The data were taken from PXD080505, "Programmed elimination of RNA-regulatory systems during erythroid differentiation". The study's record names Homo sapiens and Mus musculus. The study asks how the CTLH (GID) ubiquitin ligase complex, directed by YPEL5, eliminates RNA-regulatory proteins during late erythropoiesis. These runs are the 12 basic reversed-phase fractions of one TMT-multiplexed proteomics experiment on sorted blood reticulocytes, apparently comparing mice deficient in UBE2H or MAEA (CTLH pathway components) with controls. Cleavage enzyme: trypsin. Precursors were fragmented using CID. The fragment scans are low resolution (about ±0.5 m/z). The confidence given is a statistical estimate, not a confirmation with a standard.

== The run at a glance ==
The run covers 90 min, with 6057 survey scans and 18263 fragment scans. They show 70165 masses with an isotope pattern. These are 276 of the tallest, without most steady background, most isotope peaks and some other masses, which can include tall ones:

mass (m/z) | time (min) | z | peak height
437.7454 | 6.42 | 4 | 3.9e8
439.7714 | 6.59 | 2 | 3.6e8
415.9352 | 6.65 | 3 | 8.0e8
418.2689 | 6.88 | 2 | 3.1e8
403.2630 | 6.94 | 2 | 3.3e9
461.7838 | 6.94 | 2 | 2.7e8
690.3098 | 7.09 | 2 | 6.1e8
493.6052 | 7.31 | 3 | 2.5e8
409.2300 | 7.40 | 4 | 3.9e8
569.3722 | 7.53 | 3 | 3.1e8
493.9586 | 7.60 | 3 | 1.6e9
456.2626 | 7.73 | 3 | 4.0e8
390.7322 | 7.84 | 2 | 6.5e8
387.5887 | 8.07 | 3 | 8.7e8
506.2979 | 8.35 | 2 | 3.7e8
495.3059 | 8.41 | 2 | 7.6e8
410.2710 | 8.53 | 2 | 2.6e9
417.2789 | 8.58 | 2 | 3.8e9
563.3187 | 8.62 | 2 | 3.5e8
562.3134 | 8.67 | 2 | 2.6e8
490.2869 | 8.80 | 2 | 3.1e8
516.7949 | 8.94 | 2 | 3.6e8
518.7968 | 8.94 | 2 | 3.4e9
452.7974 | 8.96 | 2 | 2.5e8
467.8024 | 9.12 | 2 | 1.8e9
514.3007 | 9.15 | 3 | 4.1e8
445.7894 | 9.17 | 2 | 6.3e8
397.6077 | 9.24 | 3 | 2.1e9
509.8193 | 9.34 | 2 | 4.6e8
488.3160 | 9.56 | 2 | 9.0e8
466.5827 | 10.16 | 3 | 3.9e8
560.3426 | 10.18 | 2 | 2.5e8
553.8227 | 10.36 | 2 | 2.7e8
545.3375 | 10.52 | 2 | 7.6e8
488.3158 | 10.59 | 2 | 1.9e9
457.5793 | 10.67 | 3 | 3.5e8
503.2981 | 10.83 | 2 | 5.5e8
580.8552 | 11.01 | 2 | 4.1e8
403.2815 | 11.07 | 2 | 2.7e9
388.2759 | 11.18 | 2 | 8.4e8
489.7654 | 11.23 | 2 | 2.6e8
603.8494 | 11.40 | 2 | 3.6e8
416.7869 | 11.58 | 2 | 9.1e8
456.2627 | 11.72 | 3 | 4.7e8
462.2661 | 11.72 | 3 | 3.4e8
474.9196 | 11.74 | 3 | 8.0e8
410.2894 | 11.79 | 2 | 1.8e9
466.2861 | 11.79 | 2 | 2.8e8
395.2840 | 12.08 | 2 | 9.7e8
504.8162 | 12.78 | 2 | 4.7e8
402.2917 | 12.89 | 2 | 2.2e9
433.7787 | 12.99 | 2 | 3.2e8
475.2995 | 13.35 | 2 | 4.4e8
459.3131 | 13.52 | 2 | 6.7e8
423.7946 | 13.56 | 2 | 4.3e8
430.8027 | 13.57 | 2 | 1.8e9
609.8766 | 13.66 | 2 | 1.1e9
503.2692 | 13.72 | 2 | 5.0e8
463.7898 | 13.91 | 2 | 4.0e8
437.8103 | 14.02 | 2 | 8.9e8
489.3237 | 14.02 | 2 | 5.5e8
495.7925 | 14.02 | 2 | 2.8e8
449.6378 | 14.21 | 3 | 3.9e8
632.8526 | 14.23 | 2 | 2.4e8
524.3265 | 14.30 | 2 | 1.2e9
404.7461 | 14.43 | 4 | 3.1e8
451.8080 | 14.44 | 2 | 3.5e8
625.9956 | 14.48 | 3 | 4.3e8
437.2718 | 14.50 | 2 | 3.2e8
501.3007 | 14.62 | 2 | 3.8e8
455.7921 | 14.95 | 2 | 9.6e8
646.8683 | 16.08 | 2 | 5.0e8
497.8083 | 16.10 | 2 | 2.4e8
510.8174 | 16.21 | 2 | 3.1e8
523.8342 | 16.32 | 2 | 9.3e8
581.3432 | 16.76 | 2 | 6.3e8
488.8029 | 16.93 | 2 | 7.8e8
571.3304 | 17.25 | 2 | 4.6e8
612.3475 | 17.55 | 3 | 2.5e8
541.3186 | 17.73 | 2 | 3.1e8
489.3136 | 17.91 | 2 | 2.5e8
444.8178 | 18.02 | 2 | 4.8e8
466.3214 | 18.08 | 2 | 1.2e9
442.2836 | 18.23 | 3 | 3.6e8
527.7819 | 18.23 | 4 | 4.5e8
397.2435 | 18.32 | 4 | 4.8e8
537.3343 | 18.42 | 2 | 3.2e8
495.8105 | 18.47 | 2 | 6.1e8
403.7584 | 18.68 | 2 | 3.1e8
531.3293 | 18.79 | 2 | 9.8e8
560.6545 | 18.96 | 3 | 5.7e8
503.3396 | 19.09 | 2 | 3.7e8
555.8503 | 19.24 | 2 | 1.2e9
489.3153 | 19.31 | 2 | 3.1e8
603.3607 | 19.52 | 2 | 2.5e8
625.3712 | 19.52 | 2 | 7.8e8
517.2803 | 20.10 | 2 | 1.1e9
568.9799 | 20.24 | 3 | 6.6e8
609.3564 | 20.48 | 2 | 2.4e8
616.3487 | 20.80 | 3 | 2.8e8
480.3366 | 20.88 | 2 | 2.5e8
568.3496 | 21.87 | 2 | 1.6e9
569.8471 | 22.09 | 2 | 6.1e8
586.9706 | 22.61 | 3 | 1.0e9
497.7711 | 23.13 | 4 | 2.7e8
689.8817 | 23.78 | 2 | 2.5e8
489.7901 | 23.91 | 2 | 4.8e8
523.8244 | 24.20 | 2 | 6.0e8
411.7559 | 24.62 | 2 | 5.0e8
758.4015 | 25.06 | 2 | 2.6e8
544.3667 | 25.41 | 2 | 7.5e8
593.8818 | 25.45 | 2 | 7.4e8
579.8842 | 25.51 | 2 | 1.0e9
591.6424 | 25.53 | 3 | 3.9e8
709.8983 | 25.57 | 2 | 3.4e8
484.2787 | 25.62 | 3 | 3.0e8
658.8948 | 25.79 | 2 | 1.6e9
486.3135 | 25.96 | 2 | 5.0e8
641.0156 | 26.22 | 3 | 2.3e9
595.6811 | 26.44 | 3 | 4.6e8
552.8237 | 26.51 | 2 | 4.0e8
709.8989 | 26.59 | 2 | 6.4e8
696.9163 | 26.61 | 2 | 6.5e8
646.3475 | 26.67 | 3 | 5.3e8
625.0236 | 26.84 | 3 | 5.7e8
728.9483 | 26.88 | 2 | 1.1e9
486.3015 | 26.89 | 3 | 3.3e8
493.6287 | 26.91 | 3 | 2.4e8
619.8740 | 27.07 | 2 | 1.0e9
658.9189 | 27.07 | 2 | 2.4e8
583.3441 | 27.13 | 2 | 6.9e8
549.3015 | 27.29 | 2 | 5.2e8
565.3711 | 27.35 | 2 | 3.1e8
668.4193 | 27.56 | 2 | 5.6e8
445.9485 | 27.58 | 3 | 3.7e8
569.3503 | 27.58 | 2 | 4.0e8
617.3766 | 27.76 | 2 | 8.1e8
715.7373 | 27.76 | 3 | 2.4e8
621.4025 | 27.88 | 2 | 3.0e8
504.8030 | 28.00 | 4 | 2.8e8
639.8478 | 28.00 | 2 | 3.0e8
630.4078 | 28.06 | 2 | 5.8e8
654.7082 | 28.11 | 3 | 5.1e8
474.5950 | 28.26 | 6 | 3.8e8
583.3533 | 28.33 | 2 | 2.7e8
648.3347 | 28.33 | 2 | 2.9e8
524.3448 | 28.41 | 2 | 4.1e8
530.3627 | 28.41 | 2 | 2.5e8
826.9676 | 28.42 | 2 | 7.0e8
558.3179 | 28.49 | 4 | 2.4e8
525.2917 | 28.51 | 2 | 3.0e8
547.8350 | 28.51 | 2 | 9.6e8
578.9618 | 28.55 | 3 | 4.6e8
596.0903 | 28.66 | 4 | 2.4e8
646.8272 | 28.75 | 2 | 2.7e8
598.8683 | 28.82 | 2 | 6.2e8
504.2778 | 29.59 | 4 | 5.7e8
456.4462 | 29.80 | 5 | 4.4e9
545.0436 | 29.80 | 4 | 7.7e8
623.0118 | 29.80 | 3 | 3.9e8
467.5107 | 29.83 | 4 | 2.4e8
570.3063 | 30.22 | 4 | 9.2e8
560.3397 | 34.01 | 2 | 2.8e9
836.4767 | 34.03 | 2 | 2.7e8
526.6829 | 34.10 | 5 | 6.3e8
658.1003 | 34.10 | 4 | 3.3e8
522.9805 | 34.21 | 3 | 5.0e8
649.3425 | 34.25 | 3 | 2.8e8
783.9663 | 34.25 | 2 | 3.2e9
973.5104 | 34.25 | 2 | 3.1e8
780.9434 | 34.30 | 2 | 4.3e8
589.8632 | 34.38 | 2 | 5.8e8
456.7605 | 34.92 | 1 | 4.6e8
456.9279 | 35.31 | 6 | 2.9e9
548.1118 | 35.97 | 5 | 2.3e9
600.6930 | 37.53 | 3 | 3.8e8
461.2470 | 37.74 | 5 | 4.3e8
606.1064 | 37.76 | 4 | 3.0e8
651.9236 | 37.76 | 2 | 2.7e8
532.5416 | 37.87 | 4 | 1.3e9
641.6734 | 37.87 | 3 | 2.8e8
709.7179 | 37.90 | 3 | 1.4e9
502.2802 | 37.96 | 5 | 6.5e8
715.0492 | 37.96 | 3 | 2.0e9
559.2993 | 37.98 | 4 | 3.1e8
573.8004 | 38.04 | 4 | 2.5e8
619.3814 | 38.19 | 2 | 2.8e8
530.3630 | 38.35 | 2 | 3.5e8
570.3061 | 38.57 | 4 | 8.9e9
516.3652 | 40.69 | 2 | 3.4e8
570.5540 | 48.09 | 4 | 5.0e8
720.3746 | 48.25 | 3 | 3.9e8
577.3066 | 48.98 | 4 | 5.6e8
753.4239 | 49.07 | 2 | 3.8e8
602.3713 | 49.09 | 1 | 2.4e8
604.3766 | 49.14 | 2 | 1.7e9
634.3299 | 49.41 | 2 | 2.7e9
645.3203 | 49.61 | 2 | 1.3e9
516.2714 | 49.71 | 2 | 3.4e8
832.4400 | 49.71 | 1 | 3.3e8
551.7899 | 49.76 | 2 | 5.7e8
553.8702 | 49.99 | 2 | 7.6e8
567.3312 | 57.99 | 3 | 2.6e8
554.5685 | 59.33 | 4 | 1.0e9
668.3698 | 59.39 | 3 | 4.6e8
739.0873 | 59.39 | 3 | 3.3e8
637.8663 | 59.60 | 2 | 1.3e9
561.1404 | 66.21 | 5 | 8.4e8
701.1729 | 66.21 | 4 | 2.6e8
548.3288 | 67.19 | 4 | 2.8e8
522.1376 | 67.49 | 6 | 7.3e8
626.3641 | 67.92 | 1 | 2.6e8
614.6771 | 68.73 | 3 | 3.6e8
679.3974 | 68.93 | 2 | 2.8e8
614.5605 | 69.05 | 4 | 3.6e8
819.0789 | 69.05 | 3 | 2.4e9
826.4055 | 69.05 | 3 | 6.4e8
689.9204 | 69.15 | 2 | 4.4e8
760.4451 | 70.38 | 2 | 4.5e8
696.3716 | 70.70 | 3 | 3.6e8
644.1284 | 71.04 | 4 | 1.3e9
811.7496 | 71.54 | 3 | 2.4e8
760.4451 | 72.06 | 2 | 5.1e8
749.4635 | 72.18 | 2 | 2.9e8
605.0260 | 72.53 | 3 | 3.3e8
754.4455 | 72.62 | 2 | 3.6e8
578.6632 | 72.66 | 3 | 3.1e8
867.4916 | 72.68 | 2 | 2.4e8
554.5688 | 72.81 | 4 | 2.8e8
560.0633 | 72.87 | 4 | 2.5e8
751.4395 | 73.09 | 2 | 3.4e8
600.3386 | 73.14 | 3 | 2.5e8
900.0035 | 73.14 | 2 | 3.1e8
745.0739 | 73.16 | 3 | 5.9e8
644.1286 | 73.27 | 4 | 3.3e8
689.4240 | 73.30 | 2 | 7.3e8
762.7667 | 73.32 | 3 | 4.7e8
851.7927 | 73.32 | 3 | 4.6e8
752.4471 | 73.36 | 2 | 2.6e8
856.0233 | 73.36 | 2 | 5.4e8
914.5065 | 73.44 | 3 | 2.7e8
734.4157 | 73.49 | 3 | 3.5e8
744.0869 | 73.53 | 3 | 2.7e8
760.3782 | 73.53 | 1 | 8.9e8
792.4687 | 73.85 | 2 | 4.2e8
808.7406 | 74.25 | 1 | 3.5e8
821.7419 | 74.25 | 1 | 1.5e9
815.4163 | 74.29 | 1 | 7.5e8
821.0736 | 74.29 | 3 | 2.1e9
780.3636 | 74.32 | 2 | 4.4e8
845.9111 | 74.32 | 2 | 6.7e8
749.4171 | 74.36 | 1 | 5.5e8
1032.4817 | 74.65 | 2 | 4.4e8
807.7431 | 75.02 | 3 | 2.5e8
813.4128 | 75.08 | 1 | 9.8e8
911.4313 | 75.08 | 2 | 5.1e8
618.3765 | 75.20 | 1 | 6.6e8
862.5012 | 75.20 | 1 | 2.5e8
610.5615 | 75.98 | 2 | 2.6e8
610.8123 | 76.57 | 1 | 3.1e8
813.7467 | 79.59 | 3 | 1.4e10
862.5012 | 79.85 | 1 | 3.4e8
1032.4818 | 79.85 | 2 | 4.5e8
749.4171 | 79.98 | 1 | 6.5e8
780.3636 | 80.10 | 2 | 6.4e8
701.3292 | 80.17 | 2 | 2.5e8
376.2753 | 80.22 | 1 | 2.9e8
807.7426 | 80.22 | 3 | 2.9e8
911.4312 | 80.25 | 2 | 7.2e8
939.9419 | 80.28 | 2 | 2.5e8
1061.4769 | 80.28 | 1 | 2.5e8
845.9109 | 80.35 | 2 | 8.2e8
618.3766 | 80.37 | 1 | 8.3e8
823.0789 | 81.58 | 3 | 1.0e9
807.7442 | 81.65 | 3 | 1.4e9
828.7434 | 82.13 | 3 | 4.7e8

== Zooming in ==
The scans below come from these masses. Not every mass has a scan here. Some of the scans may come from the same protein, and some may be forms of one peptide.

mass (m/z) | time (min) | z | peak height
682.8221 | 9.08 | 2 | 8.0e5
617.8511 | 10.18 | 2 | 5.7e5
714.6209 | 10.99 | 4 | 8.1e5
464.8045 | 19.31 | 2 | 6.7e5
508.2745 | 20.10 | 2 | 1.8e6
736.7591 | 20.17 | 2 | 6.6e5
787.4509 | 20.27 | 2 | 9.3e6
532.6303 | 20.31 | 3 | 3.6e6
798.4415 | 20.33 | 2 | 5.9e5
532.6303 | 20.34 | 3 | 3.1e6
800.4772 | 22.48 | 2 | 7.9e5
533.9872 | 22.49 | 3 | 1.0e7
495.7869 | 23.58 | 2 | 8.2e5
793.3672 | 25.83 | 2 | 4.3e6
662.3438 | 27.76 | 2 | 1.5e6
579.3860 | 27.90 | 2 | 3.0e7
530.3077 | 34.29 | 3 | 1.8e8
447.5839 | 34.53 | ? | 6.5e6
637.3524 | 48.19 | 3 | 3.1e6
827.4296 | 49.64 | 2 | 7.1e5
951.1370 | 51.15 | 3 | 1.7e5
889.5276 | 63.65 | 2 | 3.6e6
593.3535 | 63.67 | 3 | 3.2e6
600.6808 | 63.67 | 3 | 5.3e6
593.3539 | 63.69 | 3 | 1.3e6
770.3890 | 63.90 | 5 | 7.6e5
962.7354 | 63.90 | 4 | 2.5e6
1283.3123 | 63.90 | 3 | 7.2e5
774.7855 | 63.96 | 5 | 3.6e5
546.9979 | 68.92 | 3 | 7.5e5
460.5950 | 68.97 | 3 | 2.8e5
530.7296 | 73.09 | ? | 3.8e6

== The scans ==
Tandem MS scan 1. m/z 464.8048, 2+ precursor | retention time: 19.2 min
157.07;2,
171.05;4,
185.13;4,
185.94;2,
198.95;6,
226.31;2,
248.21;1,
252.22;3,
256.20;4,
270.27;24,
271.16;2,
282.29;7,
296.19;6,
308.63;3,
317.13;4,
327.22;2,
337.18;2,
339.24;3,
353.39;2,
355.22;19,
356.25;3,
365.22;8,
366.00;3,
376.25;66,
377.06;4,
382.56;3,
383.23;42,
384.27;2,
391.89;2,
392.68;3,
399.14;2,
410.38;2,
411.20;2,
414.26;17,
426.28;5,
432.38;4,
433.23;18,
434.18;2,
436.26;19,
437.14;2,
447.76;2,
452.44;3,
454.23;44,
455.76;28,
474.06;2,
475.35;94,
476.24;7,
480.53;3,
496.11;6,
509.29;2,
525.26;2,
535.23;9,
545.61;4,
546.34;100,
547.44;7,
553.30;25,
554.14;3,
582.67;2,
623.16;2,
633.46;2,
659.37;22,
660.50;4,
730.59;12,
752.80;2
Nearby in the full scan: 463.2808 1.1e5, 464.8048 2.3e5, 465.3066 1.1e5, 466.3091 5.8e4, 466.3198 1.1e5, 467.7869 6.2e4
Peak annotations: 376.25 -> y1 +K[+229.1629], 475.35 -> y2 +V, 546.34 -> y3 +A, 659.37 -> y4 +L, 730.59 -> y5 +A, 414.26 -> y6²⁺ +P, 270.27 -> b3 +TPA, 383.23 -> b4 +L, 454.23 -> b5 +A, 553.30 -> b6 +V, 365.22 -> b4-H2O, 436.26 -> b5-H2O, 535.23 -> b6-H2O, 171.05 -> a2, 355.22 -> a4, 426.28 -> a5, 455.76 -> p-H2O²⁺, 377.06 -> y1+i, 384.27 -> b4+i, 437.14 -> b5-H2O+i, 476.24 -> y2+i, 547.44 -> y3+i, 554.14 -> b6+i, 660.50 -> y4+i
Match: TPALAVK[+229.1629] (confidence 99%)

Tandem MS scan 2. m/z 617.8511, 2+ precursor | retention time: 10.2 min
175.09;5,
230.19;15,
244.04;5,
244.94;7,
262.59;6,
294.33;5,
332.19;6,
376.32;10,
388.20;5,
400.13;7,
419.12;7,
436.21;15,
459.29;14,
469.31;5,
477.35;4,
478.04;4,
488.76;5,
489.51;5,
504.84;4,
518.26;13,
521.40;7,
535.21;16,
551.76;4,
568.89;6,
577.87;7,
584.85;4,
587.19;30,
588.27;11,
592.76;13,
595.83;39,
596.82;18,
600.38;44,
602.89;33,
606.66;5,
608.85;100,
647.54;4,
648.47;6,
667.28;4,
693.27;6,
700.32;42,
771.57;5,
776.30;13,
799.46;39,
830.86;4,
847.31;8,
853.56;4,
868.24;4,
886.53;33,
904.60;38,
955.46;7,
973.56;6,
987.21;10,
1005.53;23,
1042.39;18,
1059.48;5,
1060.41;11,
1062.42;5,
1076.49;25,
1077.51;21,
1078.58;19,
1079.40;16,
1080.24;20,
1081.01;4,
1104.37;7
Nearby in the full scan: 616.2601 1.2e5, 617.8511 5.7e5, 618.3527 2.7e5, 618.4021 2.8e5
Peak annotations: 175.09 -> y1 +R, 436.21 -> y4 +SSS, 535.21 -> y5 +V, 648.47 -> y6 +I, 776.30 -> y7 +Q, 847.31 -> y8 +A, 904.60 -> y9 +G, 388.20 -> b2 +[+229.1629]-TG, 459.29 -> b3 +A, 587.19 -> b4 +Q, 700.32 -> b5 +I, 799.46 -> b6 +V, 886.53 -> b7 +S, 973.56 -> b8 +S, 1060.41 -> b9 +S, 244.04 -> y2-H2O, 332.19 -> y3-NH3, 419.12 -> y4-NH3, 518.26 -> y5-NH3, 955.46 -> b8-H2O, 1042.39 -> b9-H2O, 608.85 -> p-H2O²⁺, 588.27 -> b4+i
Match: [+229.1629]-TGAQIVSSSR (confidence 99%)

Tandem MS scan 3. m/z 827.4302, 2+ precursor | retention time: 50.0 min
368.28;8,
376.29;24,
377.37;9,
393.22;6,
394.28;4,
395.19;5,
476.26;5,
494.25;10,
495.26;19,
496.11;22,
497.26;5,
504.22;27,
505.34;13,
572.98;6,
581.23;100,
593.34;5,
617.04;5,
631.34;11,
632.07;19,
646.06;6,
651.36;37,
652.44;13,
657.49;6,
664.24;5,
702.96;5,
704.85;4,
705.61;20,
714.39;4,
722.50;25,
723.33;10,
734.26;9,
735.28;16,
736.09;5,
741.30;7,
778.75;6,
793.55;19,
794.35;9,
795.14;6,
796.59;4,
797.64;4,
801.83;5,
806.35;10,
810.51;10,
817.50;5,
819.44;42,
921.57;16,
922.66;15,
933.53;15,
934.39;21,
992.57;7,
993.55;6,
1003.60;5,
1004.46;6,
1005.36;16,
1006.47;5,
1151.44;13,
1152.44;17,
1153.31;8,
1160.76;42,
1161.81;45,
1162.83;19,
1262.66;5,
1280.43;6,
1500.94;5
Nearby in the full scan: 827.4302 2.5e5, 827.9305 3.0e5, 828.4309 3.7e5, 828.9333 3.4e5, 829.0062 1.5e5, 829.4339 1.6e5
Peak annotations: none
Match: not identified

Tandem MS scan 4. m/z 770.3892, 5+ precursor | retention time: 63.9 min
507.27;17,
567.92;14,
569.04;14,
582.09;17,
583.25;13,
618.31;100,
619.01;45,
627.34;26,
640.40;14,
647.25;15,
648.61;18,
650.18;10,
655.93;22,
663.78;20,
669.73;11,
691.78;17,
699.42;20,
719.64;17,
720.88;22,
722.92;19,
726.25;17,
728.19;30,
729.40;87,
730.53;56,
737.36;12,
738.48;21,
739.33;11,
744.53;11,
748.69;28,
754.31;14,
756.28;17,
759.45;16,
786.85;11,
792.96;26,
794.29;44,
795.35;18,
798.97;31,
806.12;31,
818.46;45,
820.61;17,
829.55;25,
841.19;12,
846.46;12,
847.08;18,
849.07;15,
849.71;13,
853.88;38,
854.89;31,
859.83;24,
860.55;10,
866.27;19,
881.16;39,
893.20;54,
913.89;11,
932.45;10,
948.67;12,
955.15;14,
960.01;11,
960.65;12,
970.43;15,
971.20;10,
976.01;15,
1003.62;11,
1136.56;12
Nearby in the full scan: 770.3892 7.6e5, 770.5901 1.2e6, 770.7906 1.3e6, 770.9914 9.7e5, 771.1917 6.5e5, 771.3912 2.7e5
Peak annotations: 650.18 -> y6, 737.36 -> y7 +S, 794.29 -> y8 +G, 881.16 -> y9 +S, 955.15 -> y20²⁺, 1003.62 -> y21²⁺ +P, 729.40 -> b5, 1136.56 -> b10-H2O, 970.43 -> b8 or b19²⁺, 795.35 -> y8+i
Match: [+229.1629]-ELSGLPSGPSVGSGPPPPPPGPPPPPISTSSGSDDSASR (confidence 90%)

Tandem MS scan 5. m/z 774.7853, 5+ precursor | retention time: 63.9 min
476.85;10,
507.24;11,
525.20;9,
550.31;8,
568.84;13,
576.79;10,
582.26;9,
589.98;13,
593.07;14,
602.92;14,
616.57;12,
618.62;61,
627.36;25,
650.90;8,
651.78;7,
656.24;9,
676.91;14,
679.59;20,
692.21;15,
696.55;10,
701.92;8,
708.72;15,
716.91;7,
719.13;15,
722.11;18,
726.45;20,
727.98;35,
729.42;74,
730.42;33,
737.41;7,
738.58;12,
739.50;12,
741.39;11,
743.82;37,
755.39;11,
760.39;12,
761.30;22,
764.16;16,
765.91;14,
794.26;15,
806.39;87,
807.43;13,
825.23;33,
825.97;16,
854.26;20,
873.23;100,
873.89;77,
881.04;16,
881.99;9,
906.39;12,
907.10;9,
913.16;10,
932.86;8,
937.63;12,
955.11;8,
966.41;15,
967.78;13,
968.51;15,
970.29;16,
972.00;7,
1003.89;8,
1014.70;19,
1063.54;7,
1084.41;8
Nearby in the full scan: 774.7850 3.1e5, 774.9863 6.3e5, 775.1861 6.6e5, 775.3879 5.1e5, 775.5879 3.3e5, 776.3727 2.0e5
Peak annotations: none
Match: unknown

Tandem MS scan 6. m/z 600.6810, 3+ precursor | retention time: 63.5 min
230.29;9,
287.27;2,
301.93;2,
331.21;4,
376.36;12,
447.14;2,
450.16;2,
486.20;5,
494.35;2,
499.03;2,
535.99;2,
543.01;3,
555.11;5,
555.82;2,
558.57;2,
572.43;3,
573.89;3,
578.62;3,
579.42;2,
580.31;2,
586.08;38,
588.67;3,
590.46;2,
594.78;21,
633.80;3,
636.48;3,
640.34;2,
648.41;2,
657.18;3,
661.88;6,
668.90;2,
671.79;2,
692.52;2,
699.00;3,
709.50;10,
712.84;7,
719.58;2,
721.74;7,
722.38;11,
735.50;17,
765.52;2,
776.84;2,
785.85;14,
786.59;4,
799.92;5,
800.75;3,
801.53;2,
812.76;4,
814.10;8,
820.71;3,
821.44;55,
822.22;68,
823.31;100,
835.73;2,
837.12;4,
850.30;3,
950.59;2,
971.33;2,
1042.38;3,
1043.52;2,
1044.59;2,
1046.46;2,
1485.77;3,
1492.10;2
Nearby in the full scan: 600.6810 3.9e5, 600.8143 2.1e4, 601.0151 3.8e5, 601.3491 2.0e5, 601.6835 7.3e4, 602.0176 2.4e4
Peak annotations: none
Match: none found

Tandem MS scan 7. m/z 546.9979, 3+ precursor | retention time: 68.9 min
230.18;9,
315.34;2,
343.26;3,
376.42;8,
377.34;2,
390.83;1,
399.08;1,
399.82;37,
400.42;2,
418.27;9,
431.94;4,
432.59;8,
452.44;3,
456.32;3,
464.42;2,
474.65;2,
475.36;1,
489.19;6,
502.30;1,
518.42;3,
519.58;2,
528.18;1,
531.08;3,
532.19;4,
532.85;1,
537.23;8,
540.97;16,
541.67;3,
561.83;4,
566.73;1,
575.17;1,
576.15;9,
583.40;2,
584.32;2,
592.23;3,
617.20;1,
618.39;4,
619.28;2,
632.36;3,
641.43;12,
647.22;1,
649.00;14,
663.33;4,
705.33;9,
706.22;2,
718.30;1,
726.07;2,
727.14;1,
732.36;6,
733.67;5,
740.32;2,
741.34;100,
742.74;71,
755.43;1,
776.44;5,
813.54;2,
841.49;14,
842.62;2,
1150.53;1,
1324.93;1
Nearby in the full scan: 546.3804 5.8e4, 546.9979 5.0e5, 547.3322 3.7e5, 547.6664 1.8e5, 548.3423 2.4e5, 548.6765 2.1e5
Peak annotations: 376.42 -> y1 +K[+229.1629], 489.19 -> y2 +L, 663.33 -> y4 +SS, 776.44 -> y5 +L, 464.42 -> y6²⁺ +E[+21.9819], 592.23 -> y8²⁺ +QQ, 649.00 -> y9²⁺ +I, 343.26 -> b1 +[+229.1629]-L, 456.32 -> b2 +I, 584.32 -> b3 +Q, 432.59 -> b5²⁺ +QE[+21.9819], 532.19 -> b7²⁺ +LS, 632.36 -> b9²⁺ +SL, 576.15 -> y3 or b8²⁺, 540.97 -> p-H2O³⁺, 377.34 -> y1+i
Match: [+229.1629]-LIQQELSSLK[+229.1629] with a sodium ion in place of a proton (+21.982 Da); the site is not settled (confidence 40%)

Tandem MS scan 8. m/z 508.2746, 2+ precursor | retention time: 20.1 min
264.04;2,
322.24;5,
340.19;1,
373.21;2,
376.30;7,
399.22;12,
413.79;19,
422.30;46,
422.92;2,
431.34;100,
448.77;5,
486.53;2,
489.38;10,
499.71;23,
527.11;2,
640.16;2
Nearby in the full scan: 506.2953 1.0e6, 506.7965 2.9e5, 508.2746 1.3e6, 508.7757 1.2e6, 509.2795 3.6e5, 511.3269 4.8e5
Peak annotations: none
Match: no confident match

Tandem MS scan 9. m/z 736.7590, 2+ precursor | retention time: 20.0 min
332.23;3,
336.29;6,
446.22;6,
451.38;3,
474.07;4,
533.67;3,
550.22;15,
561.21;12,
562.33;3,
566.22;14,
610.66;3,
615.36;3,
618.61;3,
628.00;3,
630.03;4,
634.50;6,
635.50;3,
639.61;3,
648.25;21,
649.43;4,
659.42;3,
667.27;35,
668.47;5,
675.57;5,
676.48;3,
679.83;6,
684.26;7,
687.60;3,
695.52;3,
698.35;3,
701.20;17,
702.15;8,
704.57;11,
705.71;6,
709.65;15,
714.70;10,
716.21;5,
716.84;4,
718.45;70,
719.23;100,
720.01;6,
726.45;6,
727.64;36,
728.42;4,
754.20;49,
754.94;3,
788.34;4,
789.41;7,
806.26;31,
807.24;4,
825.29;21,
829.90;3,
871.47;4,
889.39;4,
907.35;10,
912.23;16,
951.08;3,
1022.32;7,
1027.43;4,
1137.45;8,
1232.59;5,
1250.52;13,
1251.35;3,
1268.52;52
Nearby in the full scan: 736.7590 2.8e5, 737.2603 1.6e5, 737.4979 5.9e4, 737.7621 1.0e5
Peak annotations: 336.29 -> y2 +MW, 566.22 -> y4 +DD, 667.27 -> y5 +T, 754.20 -> y6 +S, 825.29 -> y7 +A, 912.23 -> y8 +S, 1027.43 -> y9 +D, 446.22 -> b4, 561.21 -> b5 +D, 648.25 -> b6 +S, 719.23 -> b7 +A, 806.26 -> b8 +S, 907.35 -> b9 +T, 1022.32 -> b10 +D, 1137.45 -> b11 +D, 1268.52 -> b12 +M, 701.20 -> b7-H2O, 788.34 -> b8-H2O, 889.39 -> b9-H2O, 1250.52 -> b12-H2O, 727.64 -> p-H2O²⁺, 562.33 -> b5+i, 649.43 -> b6+i
Match: NDDTDSASTDDMW (confidence 99%)

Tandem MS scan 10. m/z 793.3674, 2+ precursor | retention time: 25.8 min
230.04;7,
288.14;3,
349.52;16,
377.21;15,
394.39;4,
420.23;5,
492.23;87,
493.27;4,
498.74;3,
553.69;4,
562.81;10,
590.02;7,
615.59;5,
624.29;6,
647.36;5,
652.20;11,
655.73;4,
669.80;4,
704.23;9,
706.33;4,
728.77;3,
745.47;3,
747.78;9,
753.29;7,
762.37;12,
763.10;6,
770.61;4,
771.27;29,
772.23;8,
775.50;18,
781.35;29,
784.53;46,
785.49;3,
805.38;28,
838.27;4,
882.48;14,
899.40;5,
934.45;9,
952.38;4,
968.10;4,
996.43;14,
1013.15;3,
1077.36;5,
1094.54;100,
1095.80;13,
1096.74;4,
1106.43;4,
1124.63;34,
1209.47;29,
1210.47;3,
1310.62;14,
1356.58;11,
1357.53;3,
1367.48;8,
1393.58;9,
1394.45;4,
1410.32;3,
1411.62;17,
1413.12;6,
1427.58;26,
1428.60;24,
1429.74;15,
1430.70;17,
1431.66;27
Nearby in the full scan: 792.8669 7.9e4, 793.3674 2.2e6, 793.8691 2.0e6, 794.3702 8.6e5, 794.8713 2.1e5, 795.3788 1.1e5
Peak annotations: 704.23 -> y5, 805.38 -> y6 +T, 934.45 -> y7 +E, 1094.54 -> y8 +C[+57.0215], 1209.47 -> y9 +D, 377.21 -> b1 +[+229.1629]-F, 492.23 -> b2 +D, 652.20 -> b3 +C[+57.0215], 781.35 -> b4 +E, 882.48 -> b5 +T, 996.43 -> b6 +N, 1124.63 -> b7 +Q, 1310.62 -> b8 +W, 1411.62 -> b9 +T, 1077.36 -> y8-NH3, 1106.43 -> b7-H2O, 1393.58 -> b9-H2O, 624.29 -> a3, 753.29 -> a4, 784.53 -> p-H2O²⁺, 493.27 -> b2+i, 1210.47 -> y9+i, 1394.45 -> b9-H2O+i
Match: [+229.1629]-FDC[+57.0215]ETNQWTR (confidence 99%)

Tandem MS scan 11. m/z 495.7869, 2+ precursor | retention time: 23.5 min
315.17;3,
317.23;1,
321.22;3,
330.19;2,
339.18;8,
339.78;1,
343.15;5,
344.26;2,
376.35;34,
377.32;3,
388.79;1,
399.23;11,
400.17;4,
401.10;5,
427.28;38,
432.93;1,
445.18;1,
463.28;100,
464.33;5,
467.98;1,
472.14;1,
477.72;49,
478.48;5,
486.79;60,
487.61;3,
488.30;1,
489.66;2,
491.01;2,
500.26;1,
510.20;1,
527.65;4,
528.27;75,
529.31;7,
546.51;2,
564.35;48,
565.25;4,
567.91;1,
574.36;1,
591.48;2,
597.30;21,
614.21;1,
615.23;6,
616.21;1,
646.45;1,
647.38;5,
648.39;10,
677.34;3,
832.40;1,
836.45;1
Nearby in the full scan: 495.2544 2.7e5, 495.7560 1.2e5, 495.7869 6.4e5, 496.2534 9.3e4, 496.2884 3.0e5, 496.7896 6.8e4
Peak annotations: 376.35 -> y1 +K[+229.1629], 463.28 -> y2 +S, 564.35 -> y3 +T, 427.28 -> b4, 528.27 -> b5 +T, 615.23 -> b6 +S, 597.30 -> b6-H2O, 399.23 -> a4, 486.79 -> p-H2O²⁺, 377.32 -> y1+i, 464.33 -> y2+i, 529.31 -> b5+i, 565.25 -> y3+i, 616.21 -> b6+i
Match: SLEPTSK[+229.1629] (confidence 80%)

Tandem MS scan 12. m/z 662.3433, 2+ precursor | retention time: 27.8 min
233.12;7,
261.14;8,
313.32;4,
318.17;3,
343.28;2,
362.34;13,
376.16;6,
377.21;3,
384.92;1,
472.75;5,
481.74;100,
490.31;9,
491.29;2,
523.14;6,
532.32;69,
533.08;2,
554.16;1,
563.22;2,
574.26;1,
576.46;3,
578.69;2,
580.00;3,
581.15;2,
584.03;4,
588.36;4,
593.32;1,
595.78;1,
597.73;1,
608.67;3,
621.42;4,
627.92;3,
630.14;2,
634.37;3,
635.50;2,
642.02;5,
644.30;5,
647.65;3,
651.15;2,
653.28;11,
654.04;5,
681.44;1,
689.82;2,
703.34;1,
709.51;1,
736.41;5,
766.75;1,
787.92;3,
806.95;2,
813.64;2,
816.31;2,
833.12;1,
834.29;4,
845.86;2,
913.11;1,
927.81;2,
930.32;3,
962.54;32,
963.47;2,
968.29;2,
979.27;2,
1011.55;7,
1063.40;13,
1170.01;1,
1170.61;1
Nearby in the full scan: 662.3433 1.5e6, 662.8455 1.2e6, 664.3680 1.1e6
Peak annotations: 376.16 -> y1 +K[+229.1629], 490.31 -> y2 +N, 621.42 -> y3 +M, 736.41 -> y4 +D, 962.54 -> y6 +PE, 481.74 -> y6²⁺, 1063.40 -> y7 +T, 532.32 -> y7²⁺, 261.14 -> b2 +FI, 362.34 -> b3 +T, 588.36 -> b5 +PE, 834.29 -> b7 +DM, 930.32 -> b8-H2O, 233.12 -> a2, 653.28 -> p-H2O²⁺, 491.29 -> y2+i, 963.47 -> y6+i
Match: FITPEDMNK[+229.1629] (confidence 99%)

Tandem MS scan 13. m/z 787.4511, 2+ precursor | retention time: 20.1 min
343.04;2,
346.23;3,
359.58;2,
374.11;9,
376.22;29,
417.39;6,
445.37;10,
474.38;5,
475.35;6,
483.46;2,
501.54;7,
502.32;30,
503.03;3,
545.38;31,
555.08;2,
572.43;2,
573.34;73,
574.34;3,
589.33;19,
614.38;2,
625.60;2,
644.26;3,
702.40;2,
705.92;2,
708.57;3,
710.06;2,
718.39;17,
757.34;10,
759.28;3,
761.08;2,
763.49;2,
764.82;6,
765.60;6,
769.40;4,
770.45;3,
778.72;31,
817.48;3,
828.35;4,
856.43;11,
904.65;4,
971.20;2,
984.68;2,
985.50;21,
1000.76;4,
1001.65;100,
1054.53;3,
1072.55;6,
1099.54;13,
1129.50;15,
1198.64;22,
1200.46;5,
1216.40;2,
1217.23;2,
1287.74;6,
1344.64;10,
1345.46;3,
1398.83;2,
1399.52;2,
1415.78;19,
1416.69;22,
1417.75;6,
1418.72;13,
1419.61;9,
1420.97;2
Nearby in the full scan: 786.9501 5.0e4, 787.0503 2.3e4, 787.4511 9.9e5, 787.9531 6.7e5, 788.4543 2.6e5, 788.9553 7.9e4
Peak annotations: 376.22 -> y1 +K[+229.1629], 475.35 -> y2 +V, 589.33 -> y3 +N, 718.39 -> y4 +E, 817.48 -> y5 +V, 904.65 -> y6 +S, 1001.65 -> y7 +P, 1072.55 -> y8 +A, 1129.50 -> y9 +G, 1287.74 -> y11 +SA, 374.11 -> b2 +[+229.1629]-GS, 445.37 -> b3 +A, 502.32 -> b4 +G, 573.34 -> b5 +A, 757.34 -> b7 +PS, 856.43 -> b8 +V, 985.50 -> b9 +E, 1099.54 -> b10 +N, 1198.64 -> b11 +V, 1054.53 -> y8-H2O, 346.23 -> a2, 474.38 -> a4, 545.38 -> a5, 778.72 -> p-H2O²⁺, 574.34 -> b5+i
Match: [+229.1629]-GSAGAPSVENVK[+229.1629] (confidence 99%)

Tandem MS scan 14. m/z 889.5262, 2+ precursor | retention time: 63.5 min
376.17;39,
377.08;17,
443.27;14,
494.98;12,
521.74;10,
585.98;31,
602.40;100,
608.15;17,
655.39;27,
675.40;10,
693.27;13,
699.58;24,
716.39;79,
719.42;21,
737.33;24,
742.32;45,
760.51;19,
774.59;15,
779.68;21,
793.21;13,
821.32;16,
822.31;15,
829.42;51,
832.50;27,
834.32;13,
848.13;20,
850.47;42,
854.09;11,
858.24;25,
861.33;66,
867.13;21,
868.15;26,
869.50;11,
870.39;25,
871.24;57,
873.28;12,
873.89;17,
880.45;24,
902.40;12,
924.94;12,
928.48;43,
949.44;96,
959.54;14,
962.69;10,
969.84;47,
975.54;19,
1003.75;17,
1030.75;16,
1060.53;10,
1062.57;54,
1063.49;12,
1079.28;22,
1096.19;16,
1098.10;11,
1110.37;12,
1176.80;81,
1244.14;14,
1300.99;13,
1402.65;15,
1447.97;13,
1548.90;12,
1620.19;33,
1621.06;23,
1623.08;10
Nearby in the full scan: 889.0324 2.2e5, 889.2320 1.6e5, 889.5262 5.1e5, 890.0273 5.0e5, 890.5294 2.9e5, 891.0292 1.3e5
Peak annotations: 376.17 -> y1 +K[+229.1629], 602.40 -> y3 +PE, 716.39 -> y4 +N, 829.42 -> y5 +I, 928.48 -> y6 +V, 737.33 -> b5, 850.47 -> b6 +I, 949.44 -> b7 +V, 1062.57 -> b8 +I, 1176.80 -> b9 +N, 1402.65 -> b11 +PE, 719.42 -> b5-H2O, 832.50 -> b6-H2O, 880.45 -> p-H2O²⁺, 1063.49 -> b8+i
Match: [+229.1629]-TFGTTIVINPEK[+229.1629] (confidence 99%)

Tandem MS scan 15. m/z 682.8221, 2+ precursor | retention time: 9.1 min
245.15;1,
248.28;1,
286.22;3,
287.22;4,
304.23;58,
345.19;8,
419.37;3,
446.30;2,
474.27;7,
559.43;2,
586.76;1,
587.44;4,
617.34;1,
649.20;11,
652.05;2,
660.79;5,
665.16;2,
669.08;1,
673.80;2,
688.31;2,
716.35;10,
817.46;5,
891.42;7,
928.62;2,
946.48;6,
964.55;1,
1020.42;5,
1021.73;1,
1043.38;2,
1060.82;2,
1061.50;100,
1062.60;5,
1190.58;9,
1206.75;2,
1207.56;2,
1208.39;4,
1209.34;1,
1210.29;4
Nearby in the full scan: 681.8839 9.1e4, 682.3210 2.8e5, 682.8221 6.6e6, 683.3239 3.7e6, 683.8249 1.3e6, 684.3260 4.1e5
Peak annotations: 304.23 -> y2 +ER, 419.37 -> y3 +D, 649.20 -> y5 +TE, 891.42 -> y7 +LE, 1020.42 -> y8 +E, 345.19 -> b1 +[+229.1629]-D, 474.27 -> b2 +E, 587.44 -> b3 +L, 716.35 -> b4 +E, 817.46 -> b5 +T, 946.48 -> b6 +E, 1061.50 -> b7 +D, 1190.58 -> b8 +E, 286.22 -> y2-H2O, 287.22 -> y2-NH3, 1043.38 -> b7-H2O, 446.30 -> a2, 688.31 -> a4, 1062.60 -> b7+i
Match: [+229.1629]-DELETEDER (confidence 99%)

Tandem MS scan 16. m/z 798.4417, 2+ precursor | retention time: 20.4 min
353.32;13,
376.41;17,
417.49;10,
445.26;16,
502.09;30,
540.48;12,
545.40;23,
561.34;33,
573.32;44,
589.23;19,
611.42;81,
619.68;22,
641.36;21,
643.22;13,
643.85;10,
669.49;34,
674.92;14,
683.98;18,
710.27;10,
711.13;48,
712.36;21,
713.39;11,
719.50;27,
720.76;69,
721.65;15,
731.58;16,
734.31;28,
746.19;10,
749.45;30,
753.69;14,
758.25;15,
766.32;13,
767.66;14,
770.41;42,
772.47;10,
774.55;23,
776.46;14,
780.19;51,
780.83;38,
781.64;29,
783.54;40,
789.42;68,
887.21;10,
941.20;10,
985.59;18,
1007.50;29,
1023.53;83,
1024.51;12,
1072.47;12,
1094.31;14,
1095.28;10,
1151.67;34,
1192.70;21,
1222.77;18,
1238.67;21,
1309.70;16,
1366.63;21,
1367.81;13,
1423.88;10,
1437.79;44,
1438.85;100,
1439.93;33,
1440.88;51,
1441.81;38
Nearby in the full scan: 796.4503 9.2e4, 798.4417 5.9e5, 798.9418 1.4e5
Compared with scan 13, the neutral mass is about 21.98 Da heavier. Recurring here: that scan's b3, b5 and y1. Moved by the same mass: that scan's b9 to 1007.50, y7 to 1023.53, y9 to 1151.67, y11 to 1309.70.
Peak annotations: 376.41 -> y1 +K[+229.1629], 1023.53 -> y7, 1151.67 -> y9 +GA, 1222.77 -> y10 +A, 1309.70 -> y11 +S, 445.26 -> b3 +[+229.1629]-GSA, 573.32 -> b5 +GA, 1007.50 -> b9, 545.40 -> a5, 789.42 -> p-H2O²⁺, 1024.51 -> y7+i
Match: [+229.1629]-GSAGAPSVENVK[+229.1629] + a sodium ion in place of a proton (+21.982 Da) (site open) (confidence 90%)

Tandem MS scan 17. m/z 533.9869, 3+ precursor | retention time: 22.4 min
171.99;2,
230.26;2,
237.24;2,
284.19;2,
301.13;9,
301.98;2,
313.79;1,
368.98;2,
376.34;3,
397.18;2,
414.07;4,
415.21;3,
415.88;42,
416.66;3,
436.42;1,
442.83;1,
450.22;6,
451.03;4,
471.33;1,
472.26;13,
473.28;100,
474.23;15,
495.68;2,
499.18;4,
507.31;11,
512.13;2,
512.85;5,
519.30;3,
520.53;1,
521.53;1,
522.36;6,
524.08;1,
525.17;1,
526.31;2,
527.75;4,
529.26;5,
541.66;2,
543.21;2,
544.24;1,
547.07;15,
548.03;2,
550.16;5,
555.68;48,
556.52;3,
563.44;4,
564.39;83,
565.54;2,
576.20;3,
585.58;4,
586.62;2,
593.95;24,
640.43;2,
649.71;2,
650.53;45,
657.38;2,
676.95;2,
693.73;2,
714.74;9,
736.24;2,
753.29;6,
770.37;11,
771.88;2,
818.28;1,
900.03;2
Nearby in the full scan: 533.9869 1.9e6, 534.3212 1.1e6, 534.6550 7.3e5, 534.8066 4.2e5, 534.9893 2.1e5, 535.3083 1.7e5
Peak annotations: 376.34 -> y1 +K[+229.1629], 473.28 -> y2 +P, 415.88 -> y3²⁺ +K[+229.1629], 472.26 -> y4²⁺ +I, 529.26 -> y5²⁺ +N, 593.95 -> y6²⁺ +E, 650.53 -> y7²⁺ +L, 714.74 -> y8²⁺ +E, 171.99 -> b2 +NG, 301.13 -> b3 +E, 414.07 -> b4 +L, 543.21 -> b5 +E, 770.37 -> b7 +NI, 564.39 -> b8²⁺ +K[+229.1629], 397.18 -> b4-NH3, 555.68 -> b8-H2O²⁺ or b8-NH3²⁺, 474.23 -> y2+i
Match: NGELENIK[+229.1629]PK[+229.1629] (confidence 99%)

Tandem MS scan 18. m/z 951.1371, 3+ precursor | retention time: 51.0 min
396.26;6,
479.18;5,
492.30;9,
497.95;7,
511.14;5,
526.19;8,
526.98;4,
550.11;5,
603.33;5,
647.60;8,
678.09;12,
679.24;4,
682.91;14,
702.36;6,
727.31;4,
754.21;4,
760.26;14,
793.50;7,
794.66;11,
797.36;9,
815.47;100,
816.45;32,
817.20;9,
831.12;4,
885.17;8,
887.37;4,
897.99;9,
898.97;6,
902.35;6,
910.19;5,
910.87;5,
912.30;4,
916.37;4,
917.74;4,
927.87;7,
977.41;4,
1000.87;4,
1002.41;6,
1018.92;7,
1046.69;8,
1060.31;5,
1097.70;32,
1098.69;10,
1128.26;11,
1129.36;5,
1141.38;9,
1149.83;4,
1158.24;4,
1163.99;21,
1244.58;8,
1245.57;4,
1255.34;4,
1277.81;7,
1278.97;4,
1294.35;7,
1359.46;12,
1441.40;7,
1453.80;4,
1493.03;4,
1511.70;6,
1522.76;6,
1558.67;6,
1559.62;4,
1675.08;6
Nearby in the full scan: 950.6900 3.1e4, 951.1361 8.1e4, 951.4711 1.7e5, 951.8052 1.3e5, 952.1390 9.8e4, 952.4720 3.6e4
Peak annotations: 526.19 -> y4, 760.26 -> y6 +YA, 902.35 -> y8 +AA, 1060.31 -> y10 +GT, 1244.58 -> y12 +PS, 1359.46 -> y13 +D, 1558.67 -> y15 +AQ, 702.36 -> b5, 815.47 -> b6 +L, 1097.70 -> b9 +PGQ, 647.60 -> b11²⁺ +PV, 682.91 -> b12²⁺ +A, 1046.69 -> b20²⁺, 1128.26 -> b21²⁺ +Y, 1163.99 -> b22²⁺ +A, 797.36 -> b6-H2O, 816.45 -> b6+i, 1098.69 -> b9+i, 1245.57 -> y12+i, 1559.62 -> y15+i
Match: [+229.1629]-NISGTLPGQPVAQDPSGTAAYAYQES (confidence 90%)

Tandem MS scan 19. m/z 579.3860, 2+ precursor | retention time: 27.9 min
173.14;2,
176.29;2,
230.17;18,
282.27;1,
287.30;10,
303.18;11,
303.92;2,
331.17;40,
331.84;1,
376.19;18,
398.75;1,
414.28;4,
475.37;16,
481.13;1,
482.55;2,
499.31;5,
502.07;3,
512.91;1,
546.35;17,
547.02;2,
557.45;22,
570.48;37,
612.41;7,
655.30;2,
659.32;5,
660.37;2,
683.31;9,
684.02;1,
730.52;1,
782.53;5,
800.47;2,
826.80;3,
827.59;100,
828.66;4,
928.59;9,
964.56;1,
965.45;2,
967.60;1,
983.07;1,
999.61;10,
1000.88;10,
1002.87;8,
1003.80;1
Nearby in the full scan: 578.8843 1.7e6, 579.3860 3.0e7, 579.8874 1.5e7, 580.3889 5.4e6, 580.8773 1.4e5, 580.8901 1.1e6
Relative to scan 1, the neutral mass is about 229.16 Da heavier. The peaks in common include scan 1's y1, y2, y3, y4 and y6²⁺. Shifted by that mass: that scan's b3 to 499.31, b4 to 612.41, b5 to 683.31, b6 to 782.53.
Peak annotations: 376.19 -> y1 +K[+229.1629], 475.37 -> y2 +V, 546.35 -> y3 +A, 659.32 -> y4 +L, 827.59 -> y6 +PA, 414.28 -> y6²⁺, 331.17 -> b1 +[+229.1629]-T, 499.31 -> b3 +PA, 612.41 -> b4 +L, 683.31 -> b5 +A, 782.53 -> b6 +V, 303.18 -> a1, 570.48 -> p-H2O²⁺, 660.37 -> y4+i, 828.66 -> y6+i
Match: [+229.1629]-TPALAVK[+229.1629] (confidence 99%)

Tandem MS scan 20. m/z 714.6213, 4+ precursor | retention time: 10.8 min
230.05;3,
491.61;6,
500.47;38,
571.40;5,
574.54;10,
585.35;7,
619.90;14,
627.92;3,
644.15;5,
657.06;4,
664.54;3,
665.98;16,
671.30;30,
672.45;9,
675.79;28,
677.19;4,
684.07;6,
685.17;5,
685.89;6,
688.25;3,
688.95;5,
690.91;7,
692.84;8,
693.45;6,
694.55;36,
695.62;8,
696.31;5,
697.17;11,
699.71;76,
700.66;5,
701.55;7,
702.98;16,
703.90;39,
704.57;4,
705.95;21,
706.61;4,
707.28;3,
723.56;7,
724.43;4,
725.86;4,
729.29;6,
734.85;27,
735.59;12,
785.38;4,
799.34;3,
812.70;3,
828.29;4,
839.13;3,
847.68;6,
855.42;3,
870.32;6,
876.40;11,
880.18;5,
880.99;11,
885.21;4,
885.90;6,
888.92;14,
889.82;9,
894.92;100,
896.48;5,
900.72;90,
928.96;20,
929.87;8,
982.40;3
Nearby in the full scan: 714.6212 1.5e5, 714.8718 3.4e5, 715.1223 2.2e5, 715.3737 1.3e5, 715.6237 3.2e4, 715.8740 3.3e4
Peak annotations: none
Match: no reliable match

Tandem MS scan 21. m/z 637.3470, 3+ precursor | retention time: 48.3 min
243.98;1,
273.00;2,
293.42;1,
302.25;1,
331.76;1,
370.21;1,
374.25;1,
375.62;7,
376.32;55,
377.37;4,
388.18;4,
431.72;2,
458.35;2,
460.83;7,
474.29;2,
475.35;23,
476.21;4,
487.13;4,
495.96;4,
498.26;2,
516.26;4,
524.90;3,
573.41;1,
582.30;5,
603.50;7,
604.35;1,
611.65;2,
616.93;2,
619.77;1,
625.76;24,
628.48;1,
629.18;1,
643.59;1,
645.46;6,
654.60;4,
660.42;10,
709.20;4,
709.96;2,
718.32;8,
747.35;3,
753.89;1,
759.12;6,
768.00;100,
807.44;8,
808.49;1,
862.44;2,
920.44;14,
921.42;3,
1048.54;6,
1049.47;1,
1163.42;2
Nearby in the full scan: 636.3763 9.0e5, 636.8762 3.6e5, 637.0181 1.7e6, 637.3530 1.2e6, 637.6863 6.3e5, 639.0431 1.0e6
Peak annotations: 376.32 -> y1 +K[+229.1629], 475.35 -> y2 +V, 603.50 -> y3 +Q, 660.42 -> y4 +G, 747.35 -> y5 +S, 862.44 -> y6 +D, 495.96 -> y7²⁺ +Q, 807.44 -> b5, 920.44 -> b6 +I, 460.83 -> b6²⁺, 1048.54 -> b7 +Q, 524.90 -> b7²⁺, 582.30 -> b8²⁺ +D, 654.60 -> b10²⁺ +SG, 718.32 -> b11²⁺ +Q, 768.00 -> b12²⁺ +V, 645.46 -> b10-H2O²⁺, 759.12 -> b12-H2O²⁺, 625.76 -> y9²⁺ or b9²⁺, 377.37 -> y1+i, 476.21 -> y2+i, 604.35 -> y3+i, 808.49 -> b5+i, 921.42 -> b6+i, 1049.47 -> b7+i
Match: [+229.1629]-EVSDFIQDSGQVK[+229.1629] (confidence 99%)

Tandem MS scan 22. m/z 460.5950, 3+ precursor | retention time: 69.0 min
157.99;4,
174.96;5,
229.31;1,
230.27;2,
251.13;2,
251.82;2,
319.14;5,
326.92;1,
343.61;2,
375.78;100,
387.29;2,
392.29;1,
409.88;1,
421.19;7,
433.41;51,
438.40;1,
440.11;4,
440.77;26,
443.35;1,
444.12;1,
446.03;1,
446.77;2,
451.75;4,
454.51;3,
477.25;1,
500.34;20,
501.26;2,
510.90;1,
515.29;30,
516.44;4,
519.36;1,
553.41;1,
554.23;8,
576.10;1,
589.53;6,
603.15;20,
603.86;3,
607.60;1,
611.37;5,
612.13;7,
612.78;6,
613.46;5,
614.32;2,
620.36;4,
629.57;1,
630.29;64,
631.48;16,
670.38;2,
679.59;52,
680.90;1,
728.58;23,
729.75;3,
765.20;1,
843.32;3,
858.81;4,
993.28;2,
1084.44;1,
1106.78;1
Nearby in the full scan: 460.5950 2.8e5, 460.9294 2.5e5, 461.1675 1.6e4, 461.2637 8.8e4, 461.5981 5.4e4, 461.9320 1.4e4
Peak annotations: 174.96 -> y1 +R, 500.34 -> y4 +LIV, 319.14 -> y5²⁺ +D[+21.9819], 375.78 -> y6²⁺ +I, 433.41 -> y7²⁺ +D, 515.29 -> b3 +[+229.1629]-LGD, 630.29 -> b4 +D, 440.77 -> b6²⁺ +ID[+21.9819], 603.15 -> b9²⁺ +LIV, 157.99 -> y1-NH3, 620.36 -> y5-NH3, 501.26 -> y4+i, 516.44 -> b3+i, 631.48 -> b4+i
Match: [+229.1629]-LGDDIDLIVR plus a sodium ion in place of a proton (+21.982 Da), site not determined (confidence 90%)

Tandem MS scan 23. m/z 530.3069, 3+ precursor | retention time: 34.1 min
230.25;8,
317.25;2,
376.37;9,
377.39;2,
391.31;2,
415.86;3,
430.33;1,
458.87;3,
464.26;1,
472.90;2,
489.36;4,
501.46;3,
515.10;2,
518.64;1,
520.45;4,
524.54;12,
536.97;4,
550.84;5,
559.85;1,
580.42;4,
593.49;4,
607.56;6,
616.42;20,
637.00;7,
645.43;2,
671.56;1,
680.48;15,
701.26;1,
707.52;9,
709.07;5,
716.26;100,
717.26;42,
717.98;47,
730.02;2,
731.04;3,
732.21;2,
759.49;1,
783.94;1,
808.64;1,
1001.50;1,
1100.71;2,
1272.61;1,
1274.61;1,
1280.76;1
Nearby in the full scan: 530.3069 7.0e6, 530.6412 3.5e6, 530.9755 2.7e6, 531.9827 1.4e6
Peak annotations: 376.37 -> y1 +K[+229.1629], 489.36 -> y2 +L, 645.43 -> y3 +R, 580.42 -> y7²⁺, 637.00 -> y8²⁺ +L, 472.90 -> b6²⁺, 550.84 -> b7²⁺ +R, 607.56 -> b8²⁺ +L, 524.54 -> p-H2O³⁺, 377.39 -> y1+i
Match: [+229.1629]-SLEFSERLK[+229.1629] + a sodium ion in place of a proton (+21.982 Da) (site open) (confidence 40%)

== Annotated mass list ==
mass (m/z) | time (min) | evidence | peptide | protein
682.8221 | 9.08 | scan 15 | [+229.1629]-DELETEDER | Klhl25
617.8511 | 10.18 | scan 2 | [+229.1629]-TGAQIVSSSR | Alms1
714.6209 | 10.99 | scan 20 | no label | -
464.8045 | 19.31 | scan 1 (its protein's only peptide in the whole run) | TPALAVK[+229.1629] | Slc40a1 (rests on one peptide)
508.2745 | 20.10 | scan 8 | no label | -
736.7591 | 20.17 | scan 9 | NDDTDSASTDDMW | Ppm1a
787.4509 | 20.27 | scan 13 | [+229.1629]-GSAGAPSVENVK[+229.1629] | Ppm1a
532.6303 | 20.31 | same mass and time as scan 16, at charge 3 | [+229.1629]-GSAGAPSVENVK[+229.1629] and a sodium ion in place of a proton (+21.982 Da), position not fixed by the fragments | Ppm1a
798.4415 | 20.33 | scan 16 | [+229.1629]-GSAGAPSVENVK[+229.1629] with a sodium ion in place of a proton (+21.982 Da); the site is not settled | Ppm1a
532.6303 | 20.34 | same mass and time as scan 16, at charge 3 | [+229.1629]-GSAGAPSVENVK[+229.1629] and a sodium ion in place of a proton (+21.982 Da), position not fixed by the fragments | Ppm1a
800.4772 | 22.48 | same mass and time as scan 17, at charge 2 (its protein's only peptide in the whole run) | NGELENIK[+229.1629]PK[+229.1629] | Pafah1b2 (rests on one peptide)
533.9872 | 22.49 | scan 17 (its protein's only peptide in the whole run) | NGELENIK[+229.1629]PK[+229.1629] | Pafah1b2 (rests on one peptide)
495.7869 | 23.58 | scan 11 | SLEPTSK[+229.1629] (uncertain) | Alms1, if the peptide is right
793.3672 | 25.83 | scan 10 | [+229.1629]-FDC[+57.0215]ETNQWTR | Klhl25
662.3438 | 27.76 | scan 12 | FITPEDMNK[+229.1629] | Hspa4l
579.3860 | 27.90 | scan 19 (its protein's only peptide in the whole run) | [+229.1629]-TPALAVK[+229.1629] | Slc40a1 (rests on one peptide)
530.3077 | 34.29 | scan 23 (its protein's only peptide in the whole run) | [+229.1629]-SLEFSERLK[+229.1629] and a sodium ion in place of a proton (+21.982 Da), position not fixed by the fragments (only a guess) | PRKAR2B, if the peptide is right (rests on one peptide)
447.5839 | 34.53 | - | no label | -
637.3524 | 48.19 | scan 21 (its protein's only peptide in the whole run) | [+229.1629]-EVSDFIQDSGQVK[+229.1629] | Spag7 (rests on one peptide)
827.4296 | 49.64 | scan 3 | no label | -
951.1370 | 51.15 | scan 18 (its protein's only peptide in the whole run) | [+229.1629]-NISGTLPGQPVAQDPSGTAAYAYQES | Tmem63a (rests on one peptide)
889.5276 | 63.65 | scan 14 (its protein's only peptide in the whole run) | [+229.1629]-TFGTTIVINPEK[+229.1629] | Cul4a (rests on one peptide)
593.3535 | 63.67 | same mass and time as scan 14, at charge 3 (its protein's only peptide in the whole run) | [+229.1629]-TFGTTIVINPEK[+229.1629] | Cul4a (rests on one peptide)
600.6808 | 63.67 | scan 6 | no label | -
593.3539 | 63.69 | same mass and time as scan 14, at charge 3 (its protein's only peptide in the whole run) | [+229.1629]-TFGTTIVINPEK[+229.1629] | Cul4a (rests on one peptide)
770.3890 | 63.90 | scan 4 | [+229.1629]-ELSGLPSGPSVGSGPPPPPPGPPPPPISTSSGSDDSASR | Cap1
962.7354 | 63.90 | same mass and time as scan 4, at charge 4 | [+229.1629]-ELSGLPSGPSVGSGPPPPPPGPPPPPISTSSGSDDSASR | Cap1
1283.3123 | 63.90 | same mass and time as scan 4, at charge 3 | [+229.1629]-ELSGLPSGPSVGSGPPPPPPGPPPPPISTSSGSDDSASR | Cap1
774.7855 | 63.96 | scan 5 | no label | -
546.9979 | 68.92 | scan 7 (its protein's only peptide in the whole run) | [+229.1629]-LIQQELSSLK[+229.1629] with a sodium ion in place of a proton (+21.982 Da); the site is not settled (only a guess) | Ap4e1, if the peptide is right (rests on one peptide)
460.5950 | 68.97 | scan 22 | [+229.1629]-LGDDIDLIVR and a sodium ion in place of a proton (+21.982 Da), position not fixed by the fragments | Eif3d
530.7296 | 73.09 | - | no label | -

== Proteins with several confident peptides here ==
- Scans 9, 13 and 16: 2 peptides of Protein phosphatase 1A (Ppm1a, P49443). These scans cover residues 87-98 and 370-382 of its 382 residues.
- Scans 10 and 15: 2 peptides of Kelch-like protein 25 (Klhl25, Q8R2P1). These scans cover residues 200-208 and 511-520 of its 589 residues.